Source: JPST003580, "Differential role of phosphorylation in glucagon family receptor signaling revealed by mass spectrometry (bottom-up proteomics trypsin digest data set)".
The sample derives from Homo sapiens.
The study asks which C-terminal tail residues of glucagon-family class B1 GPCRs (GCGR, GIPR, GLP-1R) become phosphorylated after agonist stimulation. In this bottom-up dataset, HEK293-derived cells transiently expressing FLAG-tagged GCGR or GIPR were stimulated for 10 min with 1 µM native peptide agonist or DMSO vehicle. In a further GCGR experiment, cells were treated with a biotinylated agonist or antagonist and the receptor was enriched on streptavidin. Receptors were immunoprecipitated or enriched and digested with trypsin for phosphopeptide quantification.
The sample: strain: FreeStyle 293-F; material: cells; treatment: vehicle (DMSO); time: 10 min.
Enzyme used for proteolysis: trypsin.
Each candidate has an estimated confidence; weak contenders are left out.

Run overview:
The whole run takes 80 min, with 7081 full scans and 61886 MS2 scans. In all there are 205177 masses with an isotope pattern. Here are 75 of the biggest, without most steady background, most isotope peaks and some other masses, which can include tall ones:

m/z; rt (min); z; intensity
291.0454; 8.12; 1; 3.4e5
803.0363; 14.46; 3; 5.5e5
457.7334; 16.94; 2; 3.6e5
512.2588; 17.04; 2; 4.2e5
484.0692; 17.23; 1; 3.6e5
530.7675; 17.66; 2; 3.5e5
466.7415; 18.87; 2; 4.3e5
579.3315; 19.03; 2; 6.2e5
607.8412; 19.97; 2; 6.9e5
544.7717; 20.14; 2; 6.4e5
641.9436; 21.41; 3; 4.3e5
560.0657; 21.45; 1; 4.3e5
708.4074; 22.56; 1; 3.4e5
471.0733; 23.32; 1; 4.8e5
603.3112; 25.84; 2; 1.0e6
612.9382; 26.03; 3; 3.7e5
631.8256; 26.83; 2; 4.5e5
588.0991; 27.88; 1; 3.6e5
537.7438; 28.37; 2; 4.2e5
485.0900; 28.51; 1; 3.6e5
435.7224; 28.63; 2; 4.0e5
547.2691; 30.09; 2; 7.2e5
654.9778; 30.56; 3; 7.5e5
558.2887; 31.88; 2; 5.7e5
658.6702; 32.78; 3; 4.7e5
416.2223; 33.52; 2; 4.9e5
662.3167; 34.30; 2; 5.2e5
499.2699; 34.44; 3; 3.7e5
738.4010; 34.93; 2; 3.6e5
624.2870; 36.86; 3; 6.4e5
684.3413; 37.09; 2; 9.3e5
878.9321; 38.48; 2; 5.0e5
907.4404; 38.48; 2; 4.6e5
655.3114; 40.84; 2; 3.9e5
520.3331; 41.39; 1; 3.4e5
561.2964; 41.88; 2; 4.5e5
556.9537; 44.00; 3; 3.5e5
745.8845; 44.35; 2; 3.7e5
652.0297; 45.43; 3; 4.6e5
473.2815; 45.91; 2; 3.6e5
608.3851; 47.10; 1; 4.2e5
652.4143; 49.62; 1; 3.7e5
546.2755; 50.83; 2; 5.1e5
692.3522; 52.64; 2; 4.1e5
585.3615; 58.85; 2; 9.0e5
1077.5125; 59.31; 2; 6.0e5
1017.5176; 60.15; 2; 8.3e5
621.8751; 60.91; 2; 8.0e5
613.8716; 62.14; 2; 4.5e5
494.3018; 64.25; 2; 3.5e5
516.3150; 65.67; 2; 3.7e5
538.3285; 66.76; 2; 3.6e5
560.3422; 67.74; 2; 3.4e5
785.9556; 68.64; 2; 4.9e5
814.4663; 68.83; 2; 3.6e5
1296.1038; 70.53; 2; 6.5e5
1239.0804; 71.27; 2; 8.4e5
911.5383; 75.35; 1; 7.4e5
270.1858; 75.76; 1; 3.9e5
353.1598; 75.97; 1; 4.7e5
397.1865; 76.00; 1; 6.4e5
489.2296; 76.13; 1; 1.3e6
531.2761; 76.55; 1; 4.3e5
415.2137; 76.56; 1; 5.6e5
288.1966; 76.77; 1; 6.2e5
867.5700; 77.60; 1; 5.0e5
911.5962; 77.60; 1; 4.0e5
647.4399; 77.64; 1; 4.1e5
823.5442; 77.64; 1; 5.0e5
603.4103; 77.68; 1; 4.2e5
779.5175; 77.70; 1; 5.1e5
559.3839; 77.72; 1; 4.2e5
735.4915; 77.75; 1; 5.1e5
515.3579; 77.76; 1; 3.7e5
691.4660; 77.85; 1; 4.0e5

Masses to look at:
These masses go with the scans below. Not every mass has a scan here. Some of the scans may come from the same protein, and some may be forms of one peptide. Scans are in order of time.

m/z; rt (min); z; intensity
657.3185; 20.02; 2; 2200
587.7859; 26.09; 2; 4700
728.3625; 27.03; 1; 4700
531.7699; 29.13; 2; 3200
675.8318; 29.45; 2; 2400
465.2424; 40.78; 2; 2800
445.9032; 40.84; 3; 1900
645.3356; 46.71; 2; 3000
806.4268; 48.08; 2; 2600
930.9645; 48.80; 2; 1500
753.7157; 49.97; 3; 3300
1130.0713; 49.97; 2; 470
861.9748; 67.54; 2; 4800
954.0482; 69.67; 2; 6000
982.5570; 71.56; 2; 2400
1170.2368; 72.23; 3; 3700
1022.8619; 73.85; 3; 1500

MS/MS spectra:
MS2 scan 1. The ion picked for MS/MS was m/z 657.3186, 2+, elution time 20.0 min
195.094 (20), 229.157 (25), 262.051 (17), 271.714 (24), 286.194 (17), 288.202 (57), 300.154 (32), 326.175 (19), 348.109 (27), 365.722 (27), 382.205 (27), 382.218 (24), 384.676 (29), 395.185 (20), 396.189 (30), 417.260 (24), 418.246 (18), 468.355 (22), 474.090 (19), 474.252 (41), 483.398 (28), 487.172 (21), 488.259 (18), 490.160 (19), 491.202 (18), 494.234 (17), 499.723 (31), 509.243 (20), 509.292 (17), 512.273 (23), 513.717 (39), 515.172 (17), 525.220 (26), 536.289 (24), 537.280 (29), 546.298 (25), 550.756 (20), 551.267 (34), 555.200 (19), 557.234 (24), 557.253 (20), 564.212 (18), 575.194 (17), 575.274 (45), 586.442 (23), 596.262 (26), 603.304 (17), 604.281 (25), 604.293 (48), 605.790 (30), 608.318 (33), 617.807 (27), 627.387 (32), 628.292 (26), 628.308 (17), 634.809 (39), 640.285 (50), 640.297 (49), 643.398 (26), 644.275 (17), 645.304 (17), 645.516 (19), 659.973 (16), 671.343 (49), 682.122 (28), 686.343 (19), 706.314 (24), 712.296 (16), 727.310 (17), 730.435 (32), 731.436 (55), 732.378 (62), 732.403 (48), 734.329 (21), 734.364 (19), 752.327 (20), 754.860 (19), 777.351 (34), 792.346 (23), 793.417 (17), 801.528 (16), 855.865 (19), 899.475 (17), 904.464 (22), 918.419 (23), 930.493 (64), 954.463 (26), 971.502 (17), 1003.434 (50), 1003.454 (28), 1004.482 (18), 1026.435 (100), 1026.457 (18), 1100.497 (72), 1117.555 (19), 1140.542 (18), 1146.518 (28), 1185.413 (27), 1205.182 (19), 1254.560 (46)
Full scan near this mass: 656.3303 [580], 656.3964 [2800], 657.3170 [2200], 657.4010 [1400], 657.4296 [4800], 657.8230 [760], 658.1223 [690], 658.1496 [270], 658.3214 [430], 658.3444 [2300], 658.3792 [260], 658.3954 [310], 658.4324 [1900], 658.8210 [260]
Ion assignments: 288.20 is y2 | 546.30 is y4 | 706.31 is y5 | 777.35 is y6 | 1003.45 is y8 | 1100.50 is y9 | 550.76 is y9(2+) | 537.28 is b4 | 608.32 is b5 | 384.68 is b6(2+) | 1026.44 is b8 | 513.72 is b8(2+)
Assignment: (+57.02)-RPPEAC(+57.02)EELR
Confidence: 90%
Protein: Dynein axonemal assembly factor 5 (DNAAF5, Q86Y56)

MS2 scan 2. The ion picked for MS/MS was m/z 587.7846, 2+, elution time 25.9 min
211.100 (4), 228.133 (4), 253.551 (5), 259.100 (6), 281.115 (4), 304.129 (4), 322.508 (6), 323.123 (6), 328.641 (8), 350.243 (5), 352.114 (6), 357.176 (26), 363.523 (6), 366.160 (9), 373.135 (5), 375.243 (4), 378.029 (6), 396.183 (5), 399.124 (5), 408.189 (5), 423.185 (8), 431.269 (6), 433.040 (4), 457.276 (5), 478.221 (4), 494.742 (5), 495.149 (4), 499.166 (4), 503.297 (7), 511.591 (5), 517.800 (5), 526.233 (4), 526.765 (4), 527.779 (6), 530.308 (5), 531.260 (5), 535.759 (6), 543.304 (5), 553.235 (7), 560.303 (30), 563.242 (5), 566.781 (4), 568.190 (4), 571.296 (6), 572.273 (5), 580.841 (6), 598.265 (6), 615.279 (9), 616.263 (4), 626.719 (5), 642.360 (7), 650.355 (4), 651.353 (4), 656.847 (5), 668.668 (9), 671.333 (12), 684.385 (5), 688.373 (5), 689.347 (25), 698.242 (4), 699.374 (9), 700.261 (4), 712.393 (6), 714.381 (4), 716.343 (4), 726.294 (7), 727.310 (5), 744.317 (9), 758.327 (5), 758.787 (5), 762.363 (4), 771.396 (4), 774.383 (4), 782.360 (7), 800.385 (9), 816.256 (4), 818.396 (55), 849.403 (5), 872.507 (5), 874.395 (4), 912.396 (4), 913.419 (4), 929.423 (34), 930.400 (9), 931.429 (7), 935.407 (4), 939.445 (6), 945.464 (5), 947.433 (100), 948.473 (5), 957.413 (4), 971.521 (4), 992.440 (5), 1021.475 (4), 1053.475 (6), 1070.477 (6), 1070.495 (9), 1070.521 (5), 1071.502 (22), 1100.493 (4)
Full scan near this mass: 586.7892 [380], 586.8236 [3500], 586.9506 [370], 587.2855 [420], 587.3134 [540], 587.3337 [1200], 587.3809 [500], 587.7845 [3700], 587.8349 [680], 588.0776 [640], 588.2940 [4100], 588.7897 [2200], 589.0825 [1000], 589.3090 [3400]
Ion assignments: 431.27 is y4 | 560.30 is y5 | 689.35 is y6 | 818.40 is y7 | 947.43 is y8 | 228.13 is b2 | 357.18 is b3 | 744.32 is b6 | 671.33 is y6-H2O | 800.39 is y7-H2O | 929.42 is y8-H2O | 930.40 is y8-NH3 | 726.29 is b6-H2O | 373.14 is int(EEN)
Assignment: NLEEEENLGK
Confidence: 99%
Protein: Nestin (NES, P48681)

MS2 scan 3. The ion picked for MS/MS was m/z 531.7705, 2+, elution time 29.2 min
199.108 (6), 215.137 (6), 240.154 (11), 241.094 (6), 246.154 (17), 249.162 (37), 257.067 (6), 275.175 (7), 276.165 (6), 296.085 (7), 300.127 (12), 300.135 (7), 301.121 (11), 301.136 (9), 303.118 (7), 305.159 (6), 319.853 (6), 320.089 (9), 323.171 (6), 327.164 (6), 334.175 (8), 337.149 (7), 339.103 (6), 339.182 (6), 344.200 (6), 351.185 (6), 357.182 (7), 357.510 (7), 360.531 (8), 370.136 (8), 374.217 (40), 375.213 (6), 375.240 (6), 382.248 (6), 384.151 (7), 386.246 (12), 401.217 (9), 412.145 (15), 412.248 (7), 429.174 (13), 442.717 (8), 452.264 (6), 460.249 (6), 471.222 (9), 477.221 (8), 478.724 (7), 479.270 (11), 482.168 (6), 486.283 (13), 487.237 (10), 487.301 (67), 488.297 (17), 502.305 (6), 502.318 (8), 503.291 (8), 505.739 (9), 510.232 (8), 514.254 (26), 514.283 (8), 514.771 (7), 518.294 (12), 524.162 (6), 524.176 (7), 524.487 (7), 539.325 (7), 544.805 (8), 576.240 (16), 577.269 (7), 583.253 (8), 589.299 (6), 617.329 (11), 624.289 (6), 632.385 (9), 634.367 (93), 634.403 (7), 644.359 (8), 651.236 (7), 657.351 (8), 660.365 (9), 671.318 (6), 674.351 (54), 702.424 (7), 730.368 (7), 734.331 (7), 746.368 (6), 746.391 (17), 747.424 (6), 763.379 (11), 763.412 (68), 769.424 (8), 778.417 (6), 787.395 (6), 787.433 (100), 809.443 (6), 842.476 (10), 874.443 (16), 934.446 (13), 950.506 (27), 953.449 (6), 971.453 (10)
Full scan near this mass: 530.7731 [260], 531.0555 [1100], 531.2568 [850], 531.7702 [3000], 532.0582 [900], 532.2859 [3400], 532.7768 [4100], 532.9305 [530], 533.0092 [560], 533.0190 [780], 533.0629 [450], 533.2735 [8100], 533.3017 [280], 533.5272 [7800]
Ion assignments: 246.15 is y2 | 374.22 is y3 | 487.30 is y4 | 634.37 is y5 | 763.41 is y6 | 300.13 is b2 | 429.17 is b3 | 576.24 is b4 | 357.18 is y3-NH3 | 617.33 is y5-NH3 | 746.39 is y6-NH3 | 874.44 is y7-NH3 | 412.15 is b3-NH3 | 671.32 is b5-H2O
Assignment: (+57.02)-NQEFLQAR
Confidence: 75%
Protein: Nestin (NES, P48681), if the peptide is right

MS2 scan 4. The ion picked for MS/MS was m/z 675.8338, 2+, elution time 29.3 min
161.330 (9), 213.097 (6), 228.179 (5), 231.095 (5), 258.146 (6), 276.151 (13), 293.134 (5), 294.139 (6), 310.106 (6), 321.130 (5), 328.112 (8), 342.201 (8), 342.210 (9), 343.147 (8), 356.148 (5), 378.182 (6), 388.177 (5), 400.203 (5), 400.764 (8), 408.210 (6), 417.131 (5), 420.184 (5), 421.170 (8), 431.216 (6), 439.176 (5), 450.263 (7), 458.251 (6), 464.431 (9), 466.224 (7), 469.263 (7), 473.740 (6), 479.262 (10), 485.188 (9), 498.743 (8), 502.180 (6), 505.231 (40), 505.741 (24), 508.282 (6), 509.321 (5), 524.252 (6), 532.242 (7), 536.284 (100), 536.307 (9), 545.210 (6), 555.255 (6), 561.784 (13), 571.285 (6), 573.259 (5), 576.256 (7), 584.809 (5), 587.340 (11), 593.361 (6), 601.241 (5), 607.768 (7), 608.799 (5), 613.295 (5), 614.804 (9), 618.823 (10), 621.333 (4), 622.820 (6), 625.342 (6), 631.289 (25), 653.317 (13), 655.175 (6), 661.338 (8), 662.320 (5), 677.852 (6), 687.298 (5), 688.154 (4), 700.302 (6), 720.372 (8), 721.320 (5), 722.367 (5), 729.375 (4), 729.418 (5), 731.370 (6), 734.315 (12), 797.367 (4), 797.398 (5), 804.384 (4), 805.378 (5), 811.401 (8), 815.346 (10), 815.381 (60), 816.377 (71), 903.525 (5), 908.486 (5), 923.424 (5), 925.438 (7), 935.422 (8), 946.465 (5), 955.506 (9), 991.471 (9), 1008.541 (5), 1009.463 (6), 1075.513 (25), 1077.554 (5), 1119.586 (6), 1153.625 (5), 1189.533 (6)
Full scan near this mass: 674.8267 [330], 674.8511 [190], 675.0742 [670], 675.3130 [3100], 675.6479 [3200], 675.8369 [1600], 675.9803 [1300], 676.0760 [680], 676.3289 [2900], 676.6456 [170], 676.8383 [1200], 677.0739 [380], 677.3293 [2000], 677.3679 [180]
Ion assignments: 276.15 is y2 | 631.29 is y5 | 815.38 is y7 | 1009.46 is y8 | 505.23 is y8(2+) | 561.78 is y9(2+) | 342.20 is b3 | 536.28 is b4 | 720.37 is b6 | 946.47 is b8 | 473.74 is b8(2+) | 1075.51 is b9 | 258.15 is y2-H2O | 388.18 is y3-NH3 | 613.30 is y5-H2O | 700.30 is y6-H2O | 797.37 is y7-H2O | 400.20 is b7-H2O(2+) | 356.15 is int(PEE) | 485.19 is int(PEEE)
Assignment: DLLH(+57.02)PSPEEEK
Confidence: 70%
Protein: Small ribosomal subunit protein eS27 (RPS27, P42677), if the peptide is right

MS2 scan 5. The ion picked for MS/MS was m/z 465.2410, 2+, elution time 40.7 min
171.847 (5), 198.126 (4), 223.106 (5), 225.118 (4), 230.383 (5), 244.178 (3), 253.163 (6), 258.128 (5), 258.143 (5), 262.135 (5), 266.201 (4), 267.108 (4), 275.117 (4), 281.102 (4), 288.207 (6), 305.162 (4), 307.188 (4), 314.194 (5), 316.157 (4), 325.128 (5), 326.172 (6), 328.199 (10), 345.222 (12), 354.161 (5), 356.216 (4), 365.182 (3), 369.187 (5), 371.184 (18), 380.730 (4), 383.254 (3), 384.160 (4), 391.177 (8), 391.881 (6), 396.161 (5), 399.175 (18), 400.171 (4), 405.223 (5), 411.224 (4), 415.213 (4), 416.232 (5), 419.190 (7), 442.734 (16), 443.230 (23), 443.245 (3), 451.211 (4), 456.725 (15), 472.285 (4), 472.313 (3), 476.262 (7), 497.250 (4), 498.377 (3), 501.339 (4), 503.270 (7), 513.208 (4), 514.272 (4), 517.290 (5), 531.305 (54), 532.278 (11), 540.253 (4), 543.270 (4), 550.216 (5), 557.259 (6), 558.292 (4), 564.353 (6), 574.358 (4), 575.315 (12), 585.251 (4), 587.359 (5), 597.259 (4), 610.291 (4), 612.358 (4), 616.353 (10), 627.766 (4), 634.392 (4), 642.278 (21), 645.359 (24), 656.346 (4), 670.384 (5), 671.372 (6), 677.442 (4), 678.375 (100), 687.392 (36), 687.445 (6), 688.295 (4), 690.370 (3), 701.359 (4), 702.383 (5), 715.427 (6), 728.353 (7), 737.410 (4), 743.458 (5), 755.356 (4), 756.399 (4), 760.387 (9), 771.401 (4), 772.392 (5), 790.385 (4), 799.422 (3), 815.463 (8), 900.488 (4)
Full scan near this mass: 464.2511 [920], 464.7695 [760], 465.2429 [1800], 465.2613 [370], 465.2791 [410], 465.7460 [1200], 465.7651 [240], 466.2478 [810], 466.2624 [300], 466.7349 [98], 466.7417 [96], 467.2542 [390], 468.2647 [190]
Ion assignments: -
Assignment: no confident match

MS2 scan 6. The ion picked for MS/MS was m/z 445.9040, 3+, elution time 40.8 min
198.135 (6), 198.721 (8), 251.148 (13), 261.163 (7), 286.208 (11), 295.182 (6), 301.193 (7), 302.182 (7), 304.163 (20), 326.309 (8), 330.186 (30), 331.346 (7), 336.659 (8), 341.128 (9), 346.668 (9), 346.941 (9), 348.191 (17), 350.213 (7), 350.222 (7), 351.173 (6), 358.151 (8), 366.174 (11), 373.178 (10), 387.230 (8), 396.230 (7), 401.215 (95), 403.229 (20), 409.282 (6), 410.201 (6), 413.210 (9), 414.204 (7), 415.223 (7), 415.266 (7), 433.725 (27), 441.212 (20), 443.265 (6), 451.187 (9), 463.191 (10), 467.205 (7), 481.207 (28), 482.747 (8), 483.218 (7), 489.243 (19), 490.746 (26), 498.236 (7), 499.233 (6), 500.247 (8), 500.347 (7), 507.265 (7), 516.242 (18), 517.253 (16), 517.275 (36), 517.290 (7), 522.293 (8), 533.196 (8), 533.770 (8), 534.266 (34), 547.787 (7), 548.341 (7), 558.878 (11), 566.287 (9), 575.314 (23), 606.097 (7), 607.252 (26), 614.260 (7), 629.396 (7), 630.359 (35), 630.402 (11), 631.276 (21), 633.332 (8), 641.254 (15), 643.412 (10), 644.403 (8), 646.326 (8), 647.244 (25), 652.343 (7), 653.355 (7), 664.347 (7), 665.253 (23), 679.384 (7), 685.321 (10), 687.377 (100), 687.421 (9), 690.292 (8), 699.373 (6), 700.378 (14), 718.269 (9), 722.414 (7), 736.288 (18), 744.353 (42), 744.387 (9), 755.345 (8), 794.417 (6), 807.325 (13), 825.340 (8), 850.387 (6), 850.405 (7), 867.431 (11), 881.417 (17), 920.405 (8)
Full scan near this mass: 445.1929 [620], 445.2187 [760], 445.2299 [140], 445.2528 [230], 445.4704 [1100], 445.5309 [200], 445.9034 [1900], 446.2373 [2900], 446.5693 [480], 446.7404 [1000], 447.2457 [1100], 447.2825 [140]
Ion assignments: 304.16 is y2 | 401.22 is y3 | 516.24 is y4 | 631.28 is y5 | 744.35 is y6 | 881.42 is y7 | 441.21 is y7(2+) | 490.75 is y8(2+) | 498.24 is y4-H2O | 687.42 is b6-H2O | 350.22 is int(LVH) | 481.21 is int(HLDD)
Assignment: ELLVHLDDPER
Confidence: 99%
Protein: Dynein axonemal assembly factor 5 (DNAAF5, Q86Y56)

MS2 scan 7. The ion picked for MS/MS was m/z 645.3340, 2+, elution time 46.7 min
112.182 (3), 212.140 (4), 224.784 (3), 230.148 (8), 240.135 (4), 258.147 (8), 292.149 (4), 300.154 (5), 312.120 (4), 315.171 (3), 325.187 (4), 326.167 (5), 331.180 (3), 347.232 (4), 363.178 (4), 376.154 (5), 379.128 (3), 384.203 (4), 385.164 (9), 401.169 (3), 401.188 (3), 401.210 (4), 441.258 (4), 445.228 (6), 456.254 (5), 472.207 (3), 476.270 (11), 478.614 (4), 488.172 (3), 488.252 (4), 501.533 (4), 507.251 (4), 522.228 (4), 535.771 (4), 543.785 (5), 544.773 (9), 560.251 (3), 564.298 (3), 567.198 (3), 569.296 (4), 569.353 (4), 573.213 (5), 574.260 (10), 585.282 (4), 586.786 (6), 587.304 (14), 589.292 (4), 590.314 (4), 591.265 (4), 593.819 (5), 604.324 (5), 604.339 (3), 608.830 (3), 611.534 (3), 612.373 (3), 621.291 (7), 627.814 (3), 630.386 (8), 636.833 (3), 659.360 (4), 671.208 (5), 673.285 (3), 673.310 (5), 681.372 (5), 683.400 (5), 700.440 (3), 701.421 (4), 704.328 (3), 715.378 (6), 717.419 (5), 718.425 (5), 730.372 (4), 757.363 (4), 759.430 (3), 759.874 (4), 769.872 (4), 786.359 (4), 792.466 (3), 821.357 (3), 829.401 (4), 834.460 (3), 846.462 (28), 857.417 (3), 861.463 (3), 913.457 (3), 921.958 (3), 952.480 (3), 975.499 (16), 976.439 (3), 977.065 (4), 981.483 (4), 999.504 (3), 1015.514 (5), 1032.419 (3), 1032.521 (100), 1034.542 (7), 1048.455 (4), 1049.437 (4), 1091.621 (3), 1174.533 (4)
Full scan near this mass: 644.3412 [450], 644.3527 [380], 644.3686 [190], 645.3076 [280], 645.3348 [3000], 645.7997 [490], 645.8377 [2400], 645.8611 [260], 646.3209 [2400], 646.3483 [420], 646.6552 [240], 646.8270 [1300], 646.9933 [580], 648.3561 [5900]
Ion assignments: 347.23 is y3 | 476.27 is y4 | 604.32 is y5 | 717.42 is y6 | 846.46 is y7 | 975.50 is y8 | 488.25 is y8(2+) | 1032.52 is y9 | 258.15 is b2 | 315.17 is b3 | 587.30 is y5-NH3 | 1015.51 is y9-NH3 | 564.30 is y10-H2O(2+) | 240.14 is b2-H2O | 230.15 is a2 | 300.15 is int(LGE)
Assignment: (+57.02)-SLGEEIQESLK
Confidence: 65%
Protein: Nestin (NES, P48681), if the peptide is right

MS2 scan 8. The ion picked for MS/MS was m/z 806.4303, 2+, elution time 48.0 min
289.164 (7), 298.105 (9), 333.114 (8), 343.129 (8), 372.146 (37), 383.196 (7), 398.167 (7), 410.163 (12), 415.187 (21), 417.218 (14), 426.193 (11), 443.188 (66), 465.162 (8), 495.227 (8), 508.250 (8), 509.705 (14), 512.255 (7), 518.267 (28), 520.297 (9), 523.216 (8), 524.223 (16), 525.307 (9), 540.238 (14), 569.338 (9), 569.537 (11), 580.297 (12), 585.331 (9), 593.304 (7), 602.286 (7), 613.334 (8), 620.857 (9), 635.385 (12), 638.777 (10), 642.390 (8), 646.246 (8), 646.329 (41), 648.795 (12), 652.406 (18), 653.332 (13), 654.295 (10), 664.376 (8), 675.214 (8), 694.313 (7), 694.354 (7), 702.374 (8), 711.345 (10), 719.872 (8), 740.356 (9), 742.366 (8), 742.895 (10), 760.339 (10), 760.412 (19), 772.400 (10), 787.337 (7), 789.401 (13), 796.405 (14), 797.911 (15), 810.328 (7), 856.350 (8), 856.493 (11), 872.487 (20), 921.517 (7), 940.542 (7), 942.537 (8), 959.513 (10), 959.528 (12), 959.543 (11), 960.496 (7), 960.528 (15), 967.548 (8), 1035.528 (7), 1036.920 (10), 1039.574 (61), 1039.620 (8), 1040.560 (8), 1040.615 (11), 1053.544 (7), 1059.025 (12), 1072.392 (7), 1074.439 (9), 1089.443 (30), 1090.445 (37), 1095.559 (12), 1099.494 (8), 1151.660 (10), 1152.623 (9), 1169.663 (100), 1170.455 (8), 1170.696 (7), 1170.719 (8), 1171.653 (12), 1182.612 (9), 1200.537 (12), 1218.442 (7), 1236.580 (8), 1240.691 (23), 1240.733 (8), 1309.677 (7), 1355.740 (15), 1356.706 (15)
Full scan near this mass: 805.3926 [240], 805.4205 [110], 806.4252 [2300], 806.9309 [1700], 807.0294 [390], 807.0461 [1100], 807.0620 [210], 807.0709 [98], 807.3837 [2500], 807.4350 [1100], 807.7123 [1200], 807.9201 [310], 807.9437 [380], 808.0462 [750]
Ion assignments: 289.16 is y3 | 417.22 is y4 | 518.27 is y5 | 646.33 is y6 | 872.49 is y8 | 959.53 is y9 | 1169.66 is y11 | 585.33 is y11(2+) | 1240.69 is y12 | 620.86 is y12(2+) | 1355.74 is y13 | 372.15 is b3 | 443.19 is b4 | 540.24 is b5 | 653.33 is b6 | 740.36 is b7 | 1151.66 is y11-H2O | 1152.62 is y11-NH3 | 523.22 is b5-NH3 | 797.91 is precursor-NH3(2+) | 652.41 is int(PLSLLQ) | 960.53 is y9 M+1
Assignment: (+57.02)-AQDAPLSLLQTQGGR
Confidence: 75%
Protein: Nestin (NES, P48681), if the peptide is right

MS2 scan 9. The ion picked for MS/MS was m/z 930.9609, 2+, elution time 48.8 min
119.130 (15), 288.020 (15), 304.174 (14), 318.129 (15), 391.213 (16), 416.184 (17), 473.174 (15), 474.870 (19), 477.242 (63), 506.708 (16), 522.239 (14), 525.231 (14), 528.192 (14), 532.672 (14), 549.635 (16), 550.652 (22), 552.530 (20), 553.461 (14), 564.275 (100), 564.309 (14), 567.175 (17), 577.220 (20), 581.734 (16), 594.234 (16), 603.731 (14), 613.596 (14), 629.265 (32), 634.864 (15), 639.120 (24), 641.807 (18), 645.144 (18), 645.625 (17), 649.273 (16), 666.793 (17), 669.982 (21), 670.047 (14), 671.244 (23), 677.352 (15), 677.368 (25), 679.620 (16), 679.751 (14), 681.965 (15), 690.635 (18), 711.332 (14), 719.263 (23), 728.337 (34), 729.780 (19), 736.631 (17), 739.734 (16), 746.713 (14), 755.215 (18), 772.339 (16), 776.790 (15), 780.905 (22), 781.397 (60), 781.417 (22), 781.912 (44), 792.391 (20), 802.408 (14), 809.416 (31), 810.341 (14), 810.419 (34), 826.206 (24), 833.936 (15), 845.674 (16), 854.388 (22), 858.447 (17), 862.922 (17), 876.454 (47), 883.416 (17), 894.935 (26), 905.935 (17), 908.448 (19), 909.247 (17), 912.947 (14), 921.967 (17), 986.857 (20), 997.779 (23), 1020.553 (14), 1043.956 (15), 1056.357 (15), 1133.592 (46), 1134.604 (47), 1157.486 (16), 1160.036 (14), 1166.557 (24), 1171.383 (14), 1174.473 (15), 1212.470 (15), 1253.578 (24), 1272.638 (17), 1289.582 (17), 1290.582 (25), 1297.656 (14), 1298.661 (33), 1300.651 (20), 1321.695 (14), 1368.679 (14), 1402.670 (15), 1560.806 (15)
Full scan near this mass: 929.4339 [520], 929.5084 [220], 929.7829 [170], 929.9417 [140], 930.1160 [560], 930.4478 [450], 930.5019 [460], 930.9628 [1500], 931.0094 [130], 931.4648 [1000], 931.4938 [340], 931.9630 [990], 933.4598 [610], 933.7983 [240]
Ion assignments: 477.24 is y4 | 564.28 is y5 | 876.45 is y8 | 1133.59 is y11 | 1560.81 is y16 | 780.91 is y16(2+) | 809.42 is y17(2+) | 629.27 is b6 | 728.34 is b7 | 1297.66 is b13 | 858.45 is y8-H2O | 854.39 is b9-H2O | 1166.56 is b12-H2O | 921.97 is precursor-H2O(2+) | 1134.60 is y11 M+1
Assignment: (+57.02)-WGPGSSVGSLQALSSSQR
Confidence: 40%
Protein: Nestin (NES, P48681), if the peptide is right

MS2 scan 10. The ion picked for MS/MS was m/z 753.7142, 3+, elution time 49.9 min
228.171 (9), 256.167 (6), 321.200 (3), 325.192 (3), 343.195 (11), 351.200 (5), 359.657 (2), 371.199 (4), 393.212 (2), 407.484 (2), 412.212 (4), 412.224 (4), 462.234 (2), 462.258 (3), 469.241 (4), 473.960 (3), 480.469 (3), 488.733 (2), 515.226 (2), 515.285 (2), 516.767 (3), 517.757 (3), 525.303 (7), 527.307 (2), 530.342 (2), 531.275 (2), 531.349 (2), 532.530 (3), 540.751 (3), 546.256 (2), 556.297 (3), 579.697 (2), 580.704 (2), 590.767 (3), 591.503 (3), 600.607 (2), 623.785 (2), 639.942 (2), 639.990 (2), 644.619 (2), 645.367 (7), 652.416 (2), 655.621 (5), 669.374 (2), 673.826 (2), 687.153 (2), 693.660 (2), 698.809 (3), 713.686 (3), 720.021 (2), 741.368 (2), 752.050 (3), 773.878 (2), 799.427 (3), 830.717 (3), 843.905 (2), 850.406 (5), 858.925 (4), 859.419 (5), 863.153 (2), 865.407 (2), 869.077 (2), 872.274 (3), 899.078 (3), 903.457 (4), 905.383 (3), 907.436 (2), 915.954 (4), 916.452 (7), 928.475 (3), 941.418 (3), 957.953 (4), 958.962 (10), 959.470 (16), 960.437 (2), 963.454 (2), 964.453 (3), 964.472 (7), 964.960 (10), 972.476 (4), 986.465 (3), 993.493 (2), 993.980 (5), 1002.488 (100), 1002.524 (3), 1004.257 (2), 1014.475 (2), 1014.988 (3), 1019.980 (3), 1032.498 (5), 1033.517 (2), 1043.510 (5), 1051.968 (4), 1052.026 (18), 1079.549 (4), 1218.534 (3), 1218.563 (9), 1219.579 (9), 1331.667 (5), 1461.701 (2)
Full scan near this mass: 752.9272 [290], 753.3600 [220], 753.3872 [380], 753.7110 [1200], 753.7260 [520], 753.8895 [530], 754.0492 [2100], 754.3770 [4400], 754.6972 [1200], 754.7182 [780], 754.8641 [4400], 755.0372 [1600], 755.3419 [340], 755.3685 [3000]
Ion assignments: 530.34 is y4 | 645.37 is y5 | 903.46 is y7 | 1032.50 is y8 | 1218.56 is y9 | 1331.67 is y10 | 858.93 is y13(2+) | 958.96 is y15(2+) | 1002.49 is y16(2+) | 1052.03 is y17(2+) | 256.17 is b2 | 343.20 is b3 | 799.43 is b7 | 928.48 is b8 | 1014.48 is y8-H2O | 850.41 is y13-NH3(2+) | 993.49 is y16-H2O(2+) | 993.98 is y16-NH3(2+) | 1043.51 is y17-NH3(2+) | 325.19 is b3-H2O | 412.22 is b4-H2O | 525.30 is b5-H2O | 228.17 is a2 | 859.42 is y13(2+) M+1 | 959.47 is y15(2+) M+1
Assignment: (+57.02)-VVSSLQQEIWEEEDLNRK
Confidence: 85%
Protein: Nestin (NES, P48681)

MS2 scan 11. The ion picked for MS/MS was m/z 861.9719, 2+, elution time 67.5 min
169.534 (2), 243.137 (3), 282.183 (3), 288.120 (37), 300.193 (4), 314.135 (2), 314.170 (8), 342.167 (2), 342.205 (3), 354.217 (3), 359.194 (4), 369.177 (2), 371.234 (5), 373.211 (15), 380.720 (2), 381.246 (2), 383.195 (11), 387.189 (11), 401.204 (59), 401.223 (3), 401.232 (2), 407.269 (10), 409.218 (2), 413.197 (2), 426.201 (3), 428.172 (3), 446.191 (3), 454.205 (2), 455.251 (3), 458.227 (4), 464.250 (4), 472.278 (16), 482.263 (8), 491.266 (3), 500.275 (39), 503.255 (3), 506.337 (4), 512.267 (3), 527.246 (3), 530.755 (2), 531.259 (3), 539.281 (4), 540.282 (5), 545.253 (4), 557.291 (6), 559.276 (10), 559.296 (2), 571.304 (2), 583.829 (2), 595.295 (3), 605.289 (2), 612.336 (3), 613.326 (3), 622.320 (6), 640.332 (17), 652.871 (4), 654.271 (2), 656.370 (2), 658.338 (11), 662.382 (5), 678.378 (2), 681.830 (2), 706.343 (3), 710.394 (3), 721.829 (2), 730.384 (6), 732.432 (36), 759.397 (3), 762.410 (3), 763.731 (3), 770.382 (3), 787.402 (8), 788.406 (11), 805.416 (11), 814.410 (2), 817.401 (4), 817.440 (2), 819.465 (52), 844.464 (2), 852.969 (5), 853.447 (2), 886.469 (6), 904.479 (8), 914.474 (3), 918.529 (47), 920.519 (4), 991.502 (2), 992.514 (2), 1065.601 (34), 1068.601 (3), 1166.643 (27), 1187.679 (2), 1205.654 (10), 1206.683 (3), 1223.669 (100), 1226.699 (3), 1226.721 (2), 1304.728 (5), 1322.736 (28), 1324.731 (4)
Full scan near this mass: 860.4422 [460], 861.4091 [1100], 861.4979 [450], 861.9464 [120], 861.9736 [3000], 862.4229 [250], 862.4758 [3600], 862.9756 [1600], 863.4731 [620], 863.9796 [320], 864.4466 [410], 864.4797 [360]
Ion assignments: 407.27 is y3 | 506.34 is y4 | 732.43 is y6 | 819.47 is y7 | 918.53 is y8 | 1065.60 is y9 | 1166.64 is y10 | 583.83 is y10(2+) | 1223.67 is y11 | 612.34 is y11(2+) | 1322.74 is y12 | 288.12 is b3 | 401.20 is b4 | 500.28 is b5 | 557.29 is b6 | 658.34 is b7 | 805.42 is b8 | 904.48 is b9 | 991.50 is b10 | 1205.65 is y11-H2O | 1304.73 is y12-H2O | 652.87 is y12-H2O(2+) | 383.20 is b4-H2O | 482.26 is b5-H2O | 539.28 is b6-H2O | 640.33 is b7-H2O | 787.40 is b8-H2O | 886.47 is b9-H2O | 373.21 is a4 | 472.28 is a5 | 852.97 is precursor-H2O(2+) | 853.45 is precursor-NH3(2+) | 243.14 is int(EL) | 314.14 is int(SPE) | 314.17 is int(AEL) | 342.21 is int(ELV)
Assignment: SAELVGTFVSPEVFLK
Confidence: 99%
Protein: Dynein axonemal assembly factor 5 (DNAAF5, Q86Y56)

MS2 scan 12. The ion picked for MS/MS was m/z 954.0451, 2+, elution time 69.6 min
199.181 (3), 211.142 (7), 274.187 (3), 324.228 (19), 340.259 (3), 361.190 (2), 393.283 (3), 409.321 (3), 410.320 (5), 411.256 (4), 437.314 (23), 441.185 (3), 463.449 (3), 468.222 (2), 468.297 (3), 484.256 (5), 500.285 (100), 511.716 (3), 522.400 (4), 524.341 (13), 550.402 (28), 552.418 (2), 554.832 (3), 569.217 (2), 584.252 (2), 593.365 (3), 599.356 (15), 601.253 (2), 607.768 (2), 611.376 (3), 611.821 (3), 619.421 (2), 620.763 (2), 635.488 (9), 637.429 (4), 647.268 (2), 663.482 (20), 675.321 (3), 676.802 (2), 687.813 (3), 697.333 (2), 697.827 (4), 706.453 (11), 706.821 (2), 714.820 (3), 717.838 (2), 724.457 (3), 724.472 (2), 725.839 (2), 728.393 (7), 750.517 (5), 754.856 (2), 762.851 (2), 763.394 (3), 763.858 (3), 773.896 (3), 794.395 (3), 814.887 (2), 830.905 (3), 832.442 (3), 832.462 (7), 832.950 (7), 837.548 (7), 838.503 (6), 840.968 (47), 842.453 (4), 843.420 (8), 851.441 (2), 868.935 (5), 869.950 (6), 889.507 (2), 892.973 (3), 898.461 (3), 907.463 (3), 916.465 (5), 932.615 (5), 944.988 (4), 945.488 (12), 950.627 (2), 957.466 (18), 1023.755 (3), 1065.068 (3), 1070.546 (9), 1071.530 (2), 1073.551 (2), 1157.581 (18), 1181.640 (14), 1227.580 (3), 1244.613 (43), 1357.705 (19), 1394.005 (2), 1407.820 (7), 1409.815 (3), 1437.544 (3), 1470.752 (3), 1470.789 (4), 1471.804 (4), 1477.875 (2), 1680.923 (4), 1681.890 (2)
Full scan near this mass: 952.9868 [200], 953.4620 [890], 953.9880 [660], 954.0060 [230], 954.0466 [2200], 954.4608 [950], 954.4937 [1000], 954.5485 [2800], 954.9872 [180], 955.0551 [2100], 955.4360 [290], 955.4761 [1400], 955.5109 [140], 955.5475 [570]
Ion assignments: 274.19 is y2 | 500.29 is y4 | 599.36 is y5 | 728.39 is y6 | 843.42 is y7 | 957.47 is y8 | 1070.55 is y9 | 1157.58 is y10 | 1244.61 is y11 | 1357.71 is y12 | 1470.79 is y13 | 1680.92 is y15 | 840.97 is y15(2+) | 324.23 is b3 | 437.31 is b4 | 550.40 is b5 | 663.48 is b6 | 750.52 is b7 | 837.55 is b8 | 950.63 is b9 | 1407.82 is b13 | 1227.58 is y11-NH3 | 832.44 is y15-NH3(2+) | 932.62 is b9-H2O | 199.18 is a2 | 409.32 is a4 | 522.40 is a5 | 635.49 is a6 | 340.26 is int(LLL) | 611.38 is int(PLLLSS) | 1471.80 is y13 M+1
Assignment: LIPLLLSSLNDEVPEVR
Confidence: 99%
Protein: Dynein axonemal assembly factor 5 (DNAAF5, Q86Y56)

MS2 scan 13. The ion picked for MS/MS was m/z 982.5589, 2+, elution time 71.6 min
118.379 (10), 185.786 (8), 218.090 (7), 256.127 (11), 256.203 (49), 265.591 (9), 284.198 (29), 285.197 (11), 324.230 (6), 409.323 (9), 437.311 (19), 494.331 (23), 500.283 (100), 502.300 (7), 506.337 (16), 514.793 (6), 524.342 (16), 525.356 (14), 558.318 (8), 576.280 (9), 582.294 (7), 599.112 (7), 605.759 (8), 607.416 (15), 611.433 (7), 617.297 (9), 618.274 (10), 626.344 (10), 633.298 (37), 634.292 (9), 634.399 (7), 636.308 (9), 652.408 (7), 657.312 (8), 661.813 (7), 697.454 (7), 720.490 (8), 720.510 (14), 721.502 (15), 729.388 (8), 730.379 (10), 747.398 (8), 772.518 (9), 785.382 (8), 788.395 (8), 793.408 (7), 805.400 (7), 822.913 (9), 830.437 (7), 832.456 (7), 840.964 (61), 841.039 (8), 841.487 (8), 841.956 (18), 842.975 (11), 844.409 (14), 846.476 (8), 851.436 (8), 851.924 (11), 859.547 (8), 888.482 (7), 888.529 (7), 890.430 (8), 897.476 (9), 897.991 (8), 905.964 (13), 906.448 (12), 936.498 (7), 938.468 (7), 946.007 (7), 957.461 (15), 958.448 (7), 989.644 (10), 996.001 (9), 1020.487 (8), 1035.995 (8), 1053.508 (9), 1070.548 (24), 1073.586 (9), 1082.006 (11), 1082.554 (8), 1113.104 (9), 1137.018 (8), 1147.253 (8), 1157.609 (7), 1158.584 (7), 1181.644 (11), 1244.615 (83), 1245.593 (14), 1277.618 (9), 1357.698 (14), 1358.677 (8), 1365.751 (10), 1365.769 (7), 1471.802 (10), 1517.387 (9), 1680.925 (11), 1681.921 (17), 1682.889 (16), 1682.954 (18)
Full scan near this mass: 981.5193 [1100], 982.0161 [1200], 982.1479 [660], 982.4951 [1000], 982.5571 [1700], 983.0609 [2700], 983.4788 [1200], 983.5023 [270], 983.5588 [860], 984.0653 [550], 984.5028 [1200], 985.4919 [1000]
Relative to scan 12, this peptide measures about 57.03 Da heavier. Recurring here: scan 12's y4, y8, y9, y11, y12, y15 and y15(2+). Shifted by that mass: that scan's b4 to 494.33, b5 to 607.42, b6 to 720.51.
Ion assignments: 500.28 is y4 | 957.46 is y8 | 1070.55 is y9 | 1244.62 is y11 | 1357.70 is y12 | 1680.93 is y15 | 840.96 is y15(2+) | 284.20 is b2 | 494.33 is b4 | 607.42 is b5 | 720.51 is b6 | 1365.77 is b12 | 1053.51 is y9-NH3 | 832.46 is y15-NH3(2+) | 989.64 is b9-H2O | 256.20 is a2 | 324.23 is int(IPL) | 437.31 is int(IPLL) | 524.34 is int(PLLLS) | 1681.92 is y15 M+1
Assignment: (+57.02)-LIPLLLSSLNDEVPEVR
Confidence: 70%
Protein: Dynein axonemal assembly factor 5 (DNAAF5, Q86Y56), if the peptide is right

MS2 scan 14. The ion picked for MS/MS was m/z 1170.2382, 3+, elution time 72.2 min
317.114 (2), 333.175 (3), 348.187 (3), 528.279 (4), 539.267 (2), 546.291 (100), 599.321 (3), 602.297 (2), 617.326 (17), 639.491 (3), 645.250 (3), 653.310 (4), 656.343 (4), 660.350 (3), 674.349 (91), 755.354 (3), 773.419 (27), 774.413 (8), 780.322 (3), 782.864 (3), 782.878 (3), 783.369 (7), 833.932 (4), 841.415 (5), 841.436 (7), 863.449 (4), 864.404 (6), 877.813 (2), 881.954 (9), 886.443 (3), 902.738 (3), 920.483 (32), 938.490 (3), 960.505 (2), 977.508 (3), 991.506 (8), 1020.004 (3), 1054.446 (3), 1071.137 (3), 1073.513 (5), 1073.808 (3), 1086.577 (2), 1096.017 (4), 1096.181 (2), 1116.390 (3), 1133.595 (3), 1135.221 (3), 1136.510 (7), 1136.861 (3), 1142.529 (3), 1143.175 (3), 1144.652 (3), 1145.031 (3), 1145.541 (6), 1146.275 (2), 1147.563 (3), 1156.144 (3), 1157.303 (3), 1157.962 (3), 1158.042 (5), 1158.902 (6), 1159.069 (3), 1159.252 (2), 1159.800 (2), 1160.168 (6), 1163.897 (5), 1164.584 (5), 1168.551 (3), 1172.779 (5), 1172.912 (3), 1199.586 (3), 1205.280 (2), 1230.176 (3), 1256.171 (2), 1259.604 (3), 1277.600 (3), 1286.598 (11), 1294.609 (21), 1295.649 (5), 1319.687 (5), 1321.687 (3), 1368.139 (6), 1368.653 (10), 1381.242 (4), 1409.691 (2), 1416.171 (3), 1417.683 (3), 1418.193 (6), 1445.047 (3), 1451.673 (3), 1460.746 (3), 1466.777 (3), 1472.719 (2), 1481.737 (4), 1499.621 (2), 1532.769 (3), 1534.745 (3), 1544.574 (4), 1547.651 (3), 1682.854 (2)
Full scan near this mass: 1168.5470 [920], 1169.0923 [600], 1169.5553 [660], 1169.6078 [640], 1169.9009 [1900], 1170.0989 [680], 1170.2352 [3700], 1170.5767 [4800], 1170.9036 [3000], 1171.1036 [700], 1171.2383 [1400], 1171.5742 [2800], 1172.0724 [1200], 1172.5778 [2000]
Ion assignments: 348.19 is y4 | 546.29 is y6 | 617.33 is y7 | 674.35 is y8 | 773.42 is y9 | 920.48 is y10 | 1133.60 is y12 | 782.86 is y16(2+) | 864.40 is y17(2+) | 539.27 is b4 | 653.31 is b5 | 863.45 is b7 | 991.51 is b8 | 1319.69 is b11 | 528.28 is y6-H2O | 599.32 is y7-H2O | 656.34 is y8-H2O | 1199.59 is y23-H2O(2+) | 1163.90 is precursor-H2O(3+) | 783.37 is y16(2+) M+1
Assignment: FPFFNPIQTQVFNTVYNSDDNVFVGAPTGSGK selected as M+1
Confidence: 90%
Protein: U5 small nuclear ribonucleoprotein 200 kDa helicase (SNRNP200, O75643)

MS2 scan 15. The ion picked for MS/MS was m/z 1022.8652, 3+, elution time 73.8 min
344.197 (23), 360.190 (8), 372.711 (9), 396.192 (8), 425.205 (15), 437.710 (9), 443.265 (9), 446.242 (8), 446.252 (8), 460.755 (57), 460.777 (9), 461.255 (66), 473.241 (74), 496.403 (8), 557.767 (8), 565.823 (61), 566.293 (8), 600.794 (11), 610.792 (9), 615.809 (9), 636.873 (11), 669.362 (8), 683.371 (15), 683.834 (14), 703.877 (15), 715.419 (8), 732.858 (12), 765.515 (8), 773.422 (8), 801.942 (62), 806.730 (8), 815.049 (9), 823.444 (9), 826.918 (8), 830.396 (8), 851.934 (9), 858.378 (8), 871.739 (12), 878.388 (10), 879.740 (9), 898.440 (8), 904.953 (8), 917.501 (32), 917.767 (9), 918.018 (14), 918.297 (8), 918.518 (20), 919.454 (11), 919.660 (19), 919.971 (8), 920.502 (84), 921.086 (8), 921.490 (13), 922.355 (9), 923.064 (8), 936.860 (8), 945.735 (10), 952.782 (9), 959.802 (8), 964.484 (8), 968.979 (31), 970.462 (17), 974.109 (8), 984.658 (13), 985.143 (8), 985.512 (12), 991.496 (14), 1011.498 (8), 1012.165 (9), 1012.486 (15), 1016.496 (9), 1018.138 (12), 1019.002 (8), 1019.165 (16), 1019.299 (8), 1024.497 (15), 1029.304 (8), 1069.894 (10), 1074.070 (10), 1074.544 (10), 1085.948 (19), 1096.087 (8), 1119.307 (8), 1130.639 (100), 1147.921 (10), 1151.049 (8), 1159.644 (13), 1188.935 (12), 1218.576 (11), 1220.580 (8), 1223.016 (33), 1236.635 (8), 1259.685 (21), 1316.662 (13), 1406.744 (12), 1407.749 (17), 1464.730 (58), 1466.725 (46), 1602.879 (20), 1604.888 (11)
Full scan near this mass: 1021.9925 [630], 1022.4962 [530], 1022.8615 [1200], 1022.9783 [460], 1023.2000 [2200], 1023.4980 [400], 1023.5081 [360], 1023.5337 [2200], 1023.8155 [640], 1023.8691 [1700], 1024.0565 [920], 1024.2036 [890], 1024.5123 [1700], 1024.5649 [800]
Ion assignments: 823.44 is y6 | 920.50 is y7 | 460.76 is y7(2+) | 1130.64 is y9 | 565.82 is y9(2+) | 1259.69 is y10 | 1406.74 is y11 | 703.88 is y11(2+) | 1602.88 is y13 | 801.94 is y13(2+) | 970.46 is b8 | 1218.58 is b10 | 1464.73 is b12 | 732.86 is b12(2+) | 968.98 is b16(2+) | 1316.66 is b22(2+) | 1407.75 is y23-H2O(2+) | 600.79 is b10-H2O(2+) | 344.20 is int(FVP) | 396.19 is int(TFF) | 443.27 is int(FVPV) | 473.24 is int(PVFE) | 461.26 is y7(2+) M+1
Assignment: YAQDEHLITFFVPVFEPLPPQYFIR
Confidence: 90%
Protein: U5 small nuclear ribonucleoprotein 200 kDa helicase (SNRNP200, O75643)

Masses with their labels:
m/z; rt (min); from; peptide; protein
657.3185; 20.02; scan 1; (+57.02)-RPPEAC(+57.02)EELR; DNAAF5
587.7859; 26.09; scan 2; NLEEEENLGK; NES
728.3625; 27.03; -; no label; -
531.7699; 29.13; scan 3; (+57.02)-NQEFLQAR (uncertain); NES, if the peptide is right
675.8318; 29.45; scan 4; DLLH(+57.02)PSPEEEK (uncertain); RPS27, if the peptide is right
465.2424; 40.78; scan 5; no label; -
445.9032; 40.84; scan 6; ELLVHLDDPER; DNAAF5
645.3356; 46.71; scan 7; (+57.02)-SLGEEIQESLK (uncertain); NES, if the peptide is right
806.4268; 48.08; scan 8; (+57.02)-AQDAPLSLLQTQGGR (uncertain); NES, if the peptide is right
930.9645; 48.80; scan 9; (+57.02)-WGPGSSVGSLQALSSSQR (only a guess); NES, if the peptide is right
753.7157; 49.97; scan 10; (+57.02)-VVSSLQQEIWEEEDLNRK; NES
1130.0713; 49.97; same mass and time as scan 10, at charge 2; (+57.02)-VVSSLQQEIWEEEDLNRK; NES
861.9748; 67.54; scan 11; SAELVGTFVSPEVFLK; DNAAF5
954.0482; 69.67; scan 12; LIPLLLSSLNDEVPEVR; DNAAF5
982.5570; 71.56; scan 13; (+57.02)-LIPLLLSSLNDEVPEVR (uncertain); DNAAF5, if the peptide is right
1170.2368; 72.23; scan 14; FPFFNPIQTQVFNTVYNSDDNVFVGAPTGSGK selected as M+1; SNRNP200
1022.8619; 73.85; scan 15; YAQDEHLITFFVPVFEPLPPQYFIR; SNRNP200

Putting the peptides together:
- Scans 1, 6, 11 and 12: 4 peptides of Dynein axonemal assembly factor 5 (DNAAF5, Q86Y56). These scans cover residues 133-142, 286-302, 423-438 and 793-803 of its 855 residues. Scan 13 may belong here too.
- Scans 2 and 10: 2 peptides of Nestin (NES, P48681). These scans cover residues 515-532 and 916-925 of its 1621 residues. Scans 3, 7, 8 and 9 may belong here too.
- Scans 14 and 15: 2 peptides of U5 small nuclear ribonucleoprotein 200 kDa helicase (SNRNP200, O75643). These scans cover residues 1245-1269 and 1325-1356 of its 2136 residues.